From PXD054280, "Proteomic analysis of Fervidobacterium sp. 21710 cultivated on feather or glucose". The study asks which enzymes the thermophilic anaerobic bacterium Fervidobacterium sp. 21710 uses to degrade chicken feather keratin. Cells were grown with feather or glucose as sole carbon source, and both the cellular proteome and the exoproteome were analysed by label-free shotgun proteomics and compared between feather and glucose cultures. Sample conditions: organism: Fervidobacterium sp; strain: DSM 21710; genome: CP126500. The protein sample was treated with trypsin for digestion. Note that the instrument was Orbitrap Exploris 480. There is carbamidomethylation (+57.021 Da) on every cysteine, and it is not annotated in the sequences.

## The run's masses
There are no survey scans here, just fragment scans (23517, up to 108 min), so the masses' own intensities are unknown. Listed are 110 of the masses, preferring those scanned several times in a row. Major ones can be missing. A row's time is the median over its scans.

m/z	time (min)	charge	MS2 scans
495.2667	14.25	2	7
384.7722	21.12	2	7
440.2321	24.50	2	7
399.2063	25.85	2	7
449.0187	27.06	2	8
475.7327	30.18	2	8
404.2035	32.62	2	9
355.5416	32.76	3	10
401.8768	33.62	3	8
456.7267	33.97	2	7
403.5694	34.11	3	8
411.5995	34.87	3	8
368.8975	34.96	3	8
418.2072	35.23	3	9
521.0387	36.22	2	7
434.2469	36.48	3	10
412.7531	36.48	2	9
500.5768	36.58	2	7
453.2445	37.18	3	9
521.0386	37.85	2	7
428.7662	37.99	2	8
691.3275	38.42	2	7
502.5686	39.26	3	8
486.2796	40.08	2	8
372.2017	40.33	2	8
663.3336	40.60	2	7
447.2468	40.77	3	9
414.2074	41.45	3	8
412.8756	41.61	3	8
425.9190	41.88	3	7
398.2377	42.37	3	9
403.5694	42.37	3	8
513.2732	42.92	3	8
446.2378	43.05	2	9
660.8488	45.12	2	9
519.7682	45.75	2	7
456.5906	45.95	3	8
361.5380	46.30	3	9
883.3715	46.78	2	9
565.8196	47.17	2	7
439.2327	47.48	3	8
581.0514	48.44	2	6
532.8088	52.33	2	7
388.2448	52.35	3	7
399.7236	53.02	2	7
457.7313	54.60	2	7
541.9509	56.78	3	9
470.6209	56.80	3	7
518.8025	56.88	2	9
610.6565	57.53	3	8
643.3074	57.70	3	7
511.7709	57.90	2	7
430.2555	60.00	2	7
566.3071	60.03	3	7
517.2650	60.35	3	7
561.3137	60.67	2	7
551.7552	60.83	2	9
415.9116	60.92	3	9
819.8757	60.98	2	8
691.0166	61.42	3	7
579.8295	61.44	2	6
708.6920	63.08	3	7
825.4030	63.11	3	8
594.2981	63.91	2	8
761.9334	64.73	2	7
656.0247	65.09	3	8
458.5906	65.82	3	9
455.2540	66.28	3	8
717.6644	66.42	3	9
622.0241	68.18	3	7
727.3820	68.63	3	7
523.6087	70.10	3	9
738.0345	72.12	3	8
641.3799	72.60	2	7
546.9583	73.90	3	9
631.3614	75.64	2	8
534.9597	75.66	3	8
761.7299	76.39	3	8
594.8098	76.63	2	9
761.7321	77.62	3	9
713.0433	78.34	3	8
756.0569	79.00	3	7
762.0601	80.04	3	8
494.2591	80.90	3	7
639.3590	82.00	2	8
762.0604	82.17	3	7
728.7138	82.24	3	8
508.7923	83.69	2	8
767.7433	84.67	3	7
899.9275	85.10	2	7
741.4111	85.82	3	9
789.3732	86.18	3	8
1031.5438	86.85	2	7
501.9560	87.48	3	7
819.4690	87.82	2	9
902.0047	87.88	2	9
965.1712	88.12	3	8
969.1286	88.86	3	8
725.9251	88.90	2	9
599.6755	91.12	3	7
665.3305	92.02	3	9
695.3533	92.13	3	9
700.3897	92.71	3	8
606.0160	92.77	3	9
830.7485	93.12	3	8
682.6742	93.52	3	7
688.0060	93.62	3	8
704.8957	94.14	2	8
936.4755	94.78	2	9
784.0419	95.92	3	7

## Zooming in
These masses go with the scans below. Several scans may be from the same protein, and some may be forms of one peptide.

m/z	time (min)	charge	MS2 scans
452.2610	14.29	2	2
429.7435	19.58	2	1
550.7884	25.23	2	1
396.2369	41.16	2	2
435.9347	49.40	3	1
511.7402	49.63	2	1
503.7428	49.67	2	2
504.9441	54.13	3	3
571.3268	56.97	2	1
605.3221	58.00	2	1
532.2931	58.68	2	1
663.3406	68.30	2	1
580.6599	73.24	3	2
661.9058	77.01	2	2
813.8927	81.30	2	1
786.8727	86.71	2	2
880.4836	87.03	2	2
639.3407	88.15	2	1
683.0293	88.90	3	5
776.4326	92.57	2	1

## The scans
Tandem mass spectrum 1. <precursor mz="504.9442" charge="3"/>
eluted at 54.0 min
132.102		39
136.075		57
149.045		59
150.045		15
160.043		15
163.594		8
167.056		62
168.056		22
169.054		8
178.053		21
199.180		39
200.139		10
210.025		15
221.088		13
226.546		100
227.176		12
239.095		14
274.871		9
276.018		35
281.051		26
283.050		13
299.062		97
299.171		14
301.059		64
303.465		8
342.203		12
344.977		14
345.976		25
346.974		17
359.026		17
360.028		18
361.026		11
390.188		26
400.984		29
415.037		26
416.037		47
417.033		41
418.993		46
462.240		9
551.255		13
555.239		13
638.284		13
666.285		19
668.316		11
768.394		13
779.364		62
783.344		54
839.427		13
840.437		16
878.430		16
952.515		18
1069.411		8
Peptide call: YGIQVLALQEGHGK
ID confidence: 75%
Runners-up: nothing close
Assignments:
* 768.394 = y7
* 839.427 = y8
* 952.515 = y9
* 462.240 = b4
* 638.284 = y6-NH3
* 136.075 = imm(Y)

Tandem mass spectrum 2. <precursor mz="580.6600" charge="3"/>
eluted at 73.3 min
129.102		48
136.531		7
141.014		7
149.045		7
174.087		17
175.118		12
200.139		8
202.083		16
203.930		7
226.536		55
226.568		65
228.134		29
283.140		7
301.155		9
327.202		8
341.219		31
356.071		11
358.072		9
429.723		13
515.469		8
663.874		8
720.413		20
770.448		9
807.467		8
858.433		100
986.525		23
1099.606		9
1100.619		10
Peptide call: NSVLNLLKPIEENTR
ID confidence: 99%
Runners-up: nothing close
Assignments:
* 175.118 = y1
* 858.433 = y7
* 429.723 = y7++
* 986.525 = y8
* 1099.606 = y9
* 663.874 = y11++
* 720.413 = y12++
* 202.083 = b2
* 301.155 = b3
* 283.140 = b3-H2O
* 174.087 = a2
* 200.139 = int. LN-CO
* 228.134 = int. LN
* 327.202 = int. VLN
* 341.219 = int. LNL

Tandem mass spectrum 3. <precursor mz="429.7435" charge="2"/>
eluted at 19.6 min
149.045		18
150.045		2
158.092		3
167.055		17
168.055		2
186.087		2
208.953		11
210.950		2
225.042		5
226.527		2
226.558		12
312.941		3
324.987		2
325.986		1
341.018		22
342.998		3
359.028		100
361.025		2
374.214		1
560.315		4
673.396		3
Peptide call: NAISVAQR
ID confidence: 90%
Runners-up: nothing close
Assignments:
* 374.214 = y3
* 560.315 = y5
* 673.396 = y6
* 186.087 = b2
* 158.092 = a2

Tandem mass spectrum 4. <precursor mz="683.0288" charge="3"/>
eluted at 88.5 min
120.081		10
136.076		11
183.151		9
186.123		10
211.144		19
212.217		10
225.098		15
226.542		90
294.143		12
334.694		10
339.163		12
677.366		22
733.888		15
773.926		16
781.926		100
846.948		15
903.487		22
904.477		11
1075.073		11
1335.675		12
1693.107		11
Peptide call: no peptide assigned

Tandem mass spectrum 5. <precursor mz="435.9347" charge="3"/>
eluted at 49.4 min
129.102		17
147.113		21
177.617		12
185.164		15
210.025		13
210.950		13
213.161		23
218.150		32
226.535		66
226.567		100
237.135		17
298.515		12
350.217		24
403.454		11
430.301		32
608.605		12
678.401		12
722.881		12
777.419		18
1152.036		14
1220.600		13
Peptide call: VHLIENAVLVAK
ID confidence: 99%
Runners-up: nothing close
Assignments:
* 147.113 = y1
* 218.150 = y2
* 430.301 = y4
* 237.135 = b2
* 350.217 = b3
* 777.419 = b7
* 129.102 = y1-H2O

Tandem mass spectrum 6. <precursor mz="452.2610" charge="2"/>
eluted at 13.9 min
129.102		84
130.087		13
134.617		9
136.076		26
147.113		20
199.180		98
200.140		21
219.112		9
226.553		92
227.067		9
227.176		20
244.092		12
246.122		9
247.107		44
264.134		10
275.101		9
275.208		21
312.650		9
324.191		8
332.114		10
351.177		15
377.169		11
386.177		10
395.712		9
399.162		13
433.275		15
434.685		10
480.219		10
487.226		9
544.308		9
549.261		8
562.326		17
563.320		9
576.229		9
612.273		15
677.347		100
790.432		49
Peptide call: LLDESAKK
ID confidence: 99%
Runners-up: nothing close
Assignments:
* 147.113 = y1
* 275.208 = y2
* 433.275 = y4
* 677.347 = y6
* 790.432 = y7
* 227.176 = b2
* 129.102 = y1-H2O
* 130.087 = y1-NH3
* 544.308 = y5-H2O
* 324.191 = b3-H2O
* 199.180 = a2
* 200.140 = int. AK

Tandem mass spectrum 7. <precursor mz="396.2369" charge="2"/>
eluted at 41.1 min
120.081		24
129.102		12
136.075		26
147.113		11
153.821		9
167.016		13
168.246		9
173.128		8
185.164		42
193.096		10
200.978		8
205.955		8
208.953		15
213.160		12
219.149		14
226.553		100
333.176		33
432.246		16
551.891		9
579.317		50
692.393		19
Peptide call: VLFVGEK
ID confidence: 80%
Runners-up: VIFVADK (confidence 15%)
Assignments for the first candidate:
* 147.113 = y1
* 333.176 = y3
* 432.246 = y4
* 579.317 = y5
* 692.393 = y6
* 213.160 = b2
* 129.102 = y1-H2O
* 185.164 = a2
* 120.081 = imm(F)

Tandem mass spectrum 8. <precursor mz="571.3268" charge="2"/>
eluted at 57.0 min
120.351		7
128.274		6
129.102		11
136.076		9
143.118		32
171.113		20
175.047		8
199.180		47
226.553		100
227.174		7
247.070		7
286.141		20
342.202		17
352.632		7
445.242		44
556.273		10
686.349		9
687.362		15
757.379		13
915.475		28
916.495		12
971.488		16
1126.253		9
Peptide call: LIDIIEPNSK
ID confidence: 90%
Runners-up: nothing close
Assignments:
* 445.242 = y4
* 687.362 = y6
* 915.475 = y8
* 227.174 = b2
* 342.202 = b3
* 129.102 = y1-H2O
* 556.273 = y5-H2O
* 199.180 = a2

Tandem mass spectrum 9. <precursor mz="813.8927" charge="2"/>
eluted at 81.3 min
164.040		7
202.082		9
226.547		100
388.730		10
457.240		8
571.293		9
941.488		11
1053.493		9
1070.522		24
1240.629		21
Peptide call: SNGQGLEQLENYFK
ID confidence: 90%
Runners-up: nothing close
Assignments:
* 457.240 = y3
* 571.293 = y4
* 941.488 = y7
* 1070.522 = y8
* 1240.629 = y10
* 202.082 = b2
* 1053.493 = y8-NH3

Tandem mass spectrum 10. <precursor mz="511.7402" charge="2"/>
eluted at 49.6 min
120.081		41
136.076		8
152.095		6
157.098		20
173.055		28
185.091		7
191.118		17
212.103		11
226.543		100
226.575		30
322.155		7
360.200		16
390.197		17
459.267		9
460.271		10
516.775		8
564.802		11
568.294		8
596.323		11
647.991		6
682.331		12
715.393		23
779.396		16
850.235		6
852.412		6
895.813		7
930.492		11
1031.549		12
Peptide call: DGAPNFVM[+15.9949]R
ID confidence: 99%
Runners-up: nothing close
Assignments:
* 322.155 = y2
* 568.294 = y4
* 682.331 = y5
* 779.396 = y6
* 390.197 = y6++
* 173.055 = b2
* 715.393 = y6-CH4SO
* 120.081 = imm(F)

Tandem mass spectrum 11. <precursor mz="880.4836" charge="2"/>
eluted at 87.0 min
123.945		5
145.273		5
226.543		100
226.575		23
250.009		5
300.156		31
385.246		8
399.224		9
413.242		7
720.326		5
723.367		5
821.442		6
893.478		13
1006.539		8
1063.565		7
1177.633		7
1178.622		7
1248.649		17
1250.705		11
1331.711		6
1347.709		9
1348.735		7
Peptide call: ADLIVANGLGLDNAYLK
ID confidence: 99%
Runners-up: nothing close
Assignments:
* 723.367 = y6
* 893.478 = y8
* 1006.539 = y9
* 1063.565 = y10
* 1177.633 = y11
* 1248.649 = y12
* 1347.709 = y13
* 300.156 = b3
* 413.242 = b4
* 385.246 = a4
* 399.224 = int. LGLD

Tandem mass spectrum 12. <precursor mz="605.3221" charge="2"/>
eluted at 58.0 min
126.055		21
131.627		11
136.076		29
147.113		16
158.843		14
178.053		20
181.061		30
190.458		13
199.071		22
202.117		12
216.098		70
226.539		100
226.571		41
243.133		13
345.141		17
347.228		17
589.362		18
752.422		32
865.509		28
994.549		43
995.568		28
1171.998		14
Peptide call: SQELYLESLK
ID confidence: 99%
Runners-up: nothing close
Assignments:
* 147.113 = y1
* 347.228 = y3
* 589.362 = y5
* 752.422 = y6
* 865.509 = y7
* 994.549 = y8
* 216.098 = b2
* 345.141 = b3
* 199.071 = b2-NH3
* 243.133 = int. EL
* 136.076 = imm(Y)

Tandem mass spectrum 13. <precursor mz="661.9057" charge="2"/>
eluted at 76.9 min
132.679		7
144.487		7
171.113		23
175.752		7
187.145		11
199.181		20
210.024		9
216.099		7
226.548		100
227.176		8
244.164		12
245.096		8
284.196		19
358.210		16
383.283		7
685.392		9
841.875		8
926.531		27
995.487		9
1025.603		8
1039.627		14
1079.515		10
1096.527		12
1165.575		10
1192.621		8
Peptide call: VAILGAIEVVNPK
ID confidence: 99%
Runners-up: nothing close
Assignments:
* 244.164 = y2
* 358.210 = y3
* 685.392 = y6
* 926.531 = y9
* 1039.627 = y10
* 171.113 = b2
* 284.196 = b3

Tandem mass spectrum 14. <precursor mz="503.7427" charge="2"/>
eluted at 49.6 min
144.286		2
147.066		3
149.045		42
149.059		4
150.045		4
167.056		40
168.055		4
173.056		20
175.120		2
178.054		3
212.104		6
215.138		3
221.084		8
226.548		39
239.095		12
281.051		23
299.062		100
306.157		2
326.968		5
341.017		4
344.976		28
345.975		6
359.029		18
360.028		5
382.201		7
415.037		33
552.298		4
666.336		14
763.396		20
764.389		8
Compared with scan 10, this peptide measures about 16.00 Da lighter. Shared peaks include that scan's b2. Shifted by that mass, divided by the ion's charge: scan 10's y2 to 306.157, y4 to 552.298, y5 to 666.336, y6 to 763.396, y6++ to 382.201.
Peptide call: DGAPNFVMR
ID confidence: 90%
Runners-up: nothing close
Assignments:
* 175.120 = y1
* 306.157 = y2
* 552.298 = y4
* 666.336 = y5
* 763.396 = y6
* 382.201 = y6++
* 173.056 = b2

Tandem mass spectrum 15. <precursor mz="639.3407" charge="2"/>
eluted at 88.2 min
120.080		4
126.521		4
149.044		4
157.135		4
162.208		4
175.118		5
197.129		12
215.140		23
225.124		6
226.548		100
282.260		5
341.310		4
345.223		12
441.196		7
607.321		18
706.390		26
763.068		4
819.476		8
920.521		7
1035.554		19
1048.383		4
Peptide call: EIDTLVFDLGR
ID confidence: 99%
Runners-up: nothing close
Assignments:
* 175.118 = y1
* 345.223 = y3
* 607.321 = y5
* 706.390 = y6
* 819.476 = y7
* 920.521 = y8
* 1035.554 = y9
* 225.124 = b2-H2O
* 441.196 = b4-H2O
* 215.140 = a2
* 120.080 = imm(F)

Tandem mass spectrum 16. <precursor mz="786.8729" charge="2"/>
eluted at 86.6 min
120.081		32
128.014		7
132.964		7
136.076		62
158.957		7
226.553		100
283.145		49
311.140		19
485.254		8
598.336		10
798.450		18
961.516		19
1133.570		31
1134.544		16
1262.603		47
Peptide call: YFEGDYTVLYFR
ID confidence: 99%
Runners-up: nothing close
Assignments:
* 485.254 = y3
* 598.336 = y4
* 798.450 = y6
* 961.516 = y7
* 1133.570 = y9
* 1262.603 = y10
* 311.140 = b2
* 283.145 = a2
* 120.081 = imm(F)
* 136.076 = imm(Y)

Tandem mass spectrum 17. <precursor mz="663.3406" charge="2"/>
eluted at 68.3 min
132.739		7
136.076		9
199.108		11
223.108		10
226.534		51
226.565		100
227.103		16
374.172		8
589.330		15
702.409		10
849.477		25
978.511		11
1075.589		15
Peptide call: YSPEFIAETIR
ID confidence: 99%
Runners-up: nothing close
Assignments:
* 589.330 = y5
* 702.409 = y6
* 849.477 = y7
* 978.511 = y8
* 1075.589 = y9
* 223.108 = a2
* 136.076 = imm(Y)

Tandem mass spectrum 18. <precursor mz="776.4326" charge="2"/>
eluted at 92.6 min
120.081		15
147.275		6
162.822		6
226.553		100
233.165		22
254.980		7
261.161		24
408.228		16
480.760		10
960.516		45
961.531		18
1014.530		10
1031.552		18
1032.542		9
Peptide call: FIFIAPPSYEVLR
ID confidence: 90%
Runners-up: nothing close
Assignments:
* 960.516 = y8
* 480.760 = y8++
* 1031.552 = y9
* 261.161 = b2
* 408.228 = b3
* 1014.530 = y9-NH3
* 233.165 = a2
* 120.081 = imm(F)

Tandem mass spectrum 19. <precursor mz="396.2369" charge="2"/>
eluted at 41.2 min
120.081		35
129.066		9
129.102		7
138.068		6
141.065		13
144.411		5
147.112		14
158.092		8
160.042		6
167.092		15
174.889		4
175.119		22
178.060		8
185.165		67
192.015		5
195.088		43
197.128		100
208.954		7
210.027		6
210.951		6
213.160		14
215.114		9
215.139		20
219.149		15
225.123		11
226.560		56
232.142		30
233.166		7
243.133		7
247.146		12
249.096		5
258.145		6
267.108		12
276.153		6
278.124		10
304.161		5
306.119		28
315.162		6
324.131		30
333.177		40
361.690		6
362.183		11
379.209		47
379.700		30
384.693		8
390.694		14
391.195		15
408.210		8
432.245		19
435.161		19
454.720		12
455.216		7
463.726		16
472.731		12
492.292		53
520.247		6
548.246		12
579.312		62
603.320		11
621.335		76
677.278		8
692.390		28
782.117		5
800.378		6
Peptide call: VLFVGEK
ID confidence: 99%
Runners-up: nothing close
Assignments:
* 147.112 = y1
* 276.153 = y2
* 333.177 = y3
* 432.245 = y4
* 579.312 = y5
* 692.390 = y6
* 213.160 = b2
* 129.102 = y1-H2O
* 258.145 = y2-H2O
* 315.162 = y3-H2O
* 185.165 = a2
* 120.081 = imm(F)

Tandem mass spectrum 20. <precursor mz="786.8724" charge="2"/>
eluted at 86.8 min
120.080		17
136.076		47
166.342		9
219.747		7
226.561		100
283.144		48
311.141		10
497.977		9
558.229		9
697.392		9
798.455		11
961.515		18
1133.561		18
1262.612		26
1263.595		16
The same precursor as scan 16 and at about the same time. Recurring here: that scan's b2, y6, y7, y9 and y10.
Peptide call: YFEGDYTVLYFR
ID confidence: 90%
Runners-up: nothing close
Assignments:
* 697.392 = y5
* 798.455 = y6
* 961.515 = y7
* 1133.561 = y9
* 1262.612 = y10
* 311.141 = b2
* 283.144 = a2
* 120.080 = imm(F)
* 136.076 = imm(Y)

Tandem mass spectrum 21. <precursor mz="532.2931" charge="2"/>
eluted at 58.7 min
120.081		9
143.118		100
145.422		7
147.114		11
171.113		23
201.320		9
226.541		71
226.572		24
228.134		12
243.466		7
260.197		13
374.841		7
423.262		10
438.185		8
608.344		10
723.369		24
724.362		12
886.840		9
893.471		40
Peptide call: GLGLDNAYLK
ID confidence: 99%
Runners-up: nothing close
Assignments:
* 147.114 = y1
* 260.197 = y2
* 423.262 = y3
* 608.344 = y5
* 723.369 = y6
* 893.471 = y8
* 171.113 = b2
* 228.134 = b3
* 143.118 = a2

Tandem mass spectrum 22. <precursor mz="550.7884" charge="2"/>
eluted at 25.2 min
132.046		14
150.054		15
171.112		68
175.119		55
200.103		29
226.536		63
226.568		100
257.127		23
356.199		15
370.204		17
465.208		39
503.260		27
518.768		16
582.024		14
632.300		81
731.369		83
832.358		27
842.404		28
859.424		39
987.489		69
Peptide call: LGAQVENVDR
ID confidence: 99%
Runners-up: nothing close
Assignments:
* 175.119 = y1
* 503.260 = y4
* 632.300 = y5
* 731.369 = y6
* 859.424 = y7
* 987.489 = y9
* 171.112 = b2
* 370.204 = b4
* 842.404 = y7-NH3
* 200.103 = int. AQ
* 257.127 = int. GAQ

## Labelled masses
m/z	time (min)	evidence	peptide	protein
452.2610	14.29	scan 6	LLDESAKK	rpsJ
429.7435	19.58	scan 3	NAISVAQR	glyQ
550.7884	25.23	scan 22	LGAQVENVDR	rpsF
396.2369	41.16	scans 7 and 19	VLFVGEK	Zinc ABC transporter substrate-binding protein (A0A7V4KD20)
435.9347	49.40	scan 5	VHLIENAVLVAK	a variant or close relative of Phosphate butyryltransferase (A0A172T2X7)
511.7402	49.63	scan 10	DGAPNFVM[+15.9949]R	Cupin domain-containing protein (A0A7C4WD72)
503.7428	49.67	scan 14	DGAPNFVMR	Cupin domain-containing protein (A0A7C4WD72)
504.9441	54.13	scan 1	YGIQVLALQEGHGK (uncertain)	Zinc ABC transporter substrate-binding protein (A0A7V4KD20), if the peptide is right
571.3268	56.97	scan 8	LIDIIEPNSK	rpsJ
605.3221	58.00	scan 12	SQELYLESLK	glyQ
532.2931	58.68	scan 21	GLGLDNAYLK	Zinc ABC transporter substrate-binding protein (A0A7V4KD20)
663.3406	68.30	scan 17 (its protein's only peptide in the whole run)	YSPEFIAETIR	hydG (rests on one peptide)
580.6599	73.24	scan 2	NSVLNLLKPIEENTR	Haloacid dehalogenase (A0A172T1G3)
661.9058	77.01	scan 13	VAILGAIEVVNPK	Phosphate butyryltransferase (A0A172T2X7)
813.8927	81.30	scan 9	SNGQGLEQLENYFK	rpsF
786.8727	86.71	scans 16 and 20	YFEGDYTVLYFR	rpsF
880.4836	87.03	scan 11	ADLIVANGLGLDNAYLK	Zinc ABC transporter substrate-binding protein (A0A7V4KD20)
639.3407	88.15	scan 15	EIDTLVFDLGR	Haloacid dehalogenase (A0A172T1G3)
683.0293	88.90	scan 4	unlabelled	-
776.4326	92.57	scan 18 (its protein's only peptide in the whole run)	FIFIAPPSYEVLR	gmk (rests on one peptide)

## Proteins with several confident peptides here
- Scans 2 and 15: 2 peptides of Haloacid dehalogenase (JM64_01490, A0A172T1G3, Fervidobacterium pennivorans). These scans cover residues 6-16 and 82-96 of its 208 residues.
- Scans 3 and 12: 2 peptides of Glycine--tRNA ligase alpha subunit (glyQ, A0A7V4NFH9, Fervidobacterium pennivorans). These scans cover residues 88-97 and 250-257 of its 284 residues.
- Scans 5 and 13: 2 peptides of Phosphate butyryltransferase (JM64_04845, A0A172T2X7, Fervidobacterium pennivorans) or of its close relatives.
- Scans 6 and 8: 2 peptides of Small ribosomal subunit protein uS10 (rpsJ, A0A172T0Z2, Fervidobacterium pennivorans). These scans cover residues 17-24 and 73-82 of its 102 residues.
- Scans 9, 16, 20 and 22: 3 peptides of Small ribosomal subunit protein bS6 (rpsF, A0A7V4KD41, Fervidobacterium pennivorans). These scans cover residues 34-43 and 56-81 of its 129 residues.
- Scans 11, 19 and 21: 3 peptides of Zinc ABC transporter substrate-binding protein (ENT78_04695, A0A7V4KD20, Fervidobacterium pennivorans). These scans cover residues 49-65 and 70-76 of its 262 residues. Scans 1 and 7 may belong here too.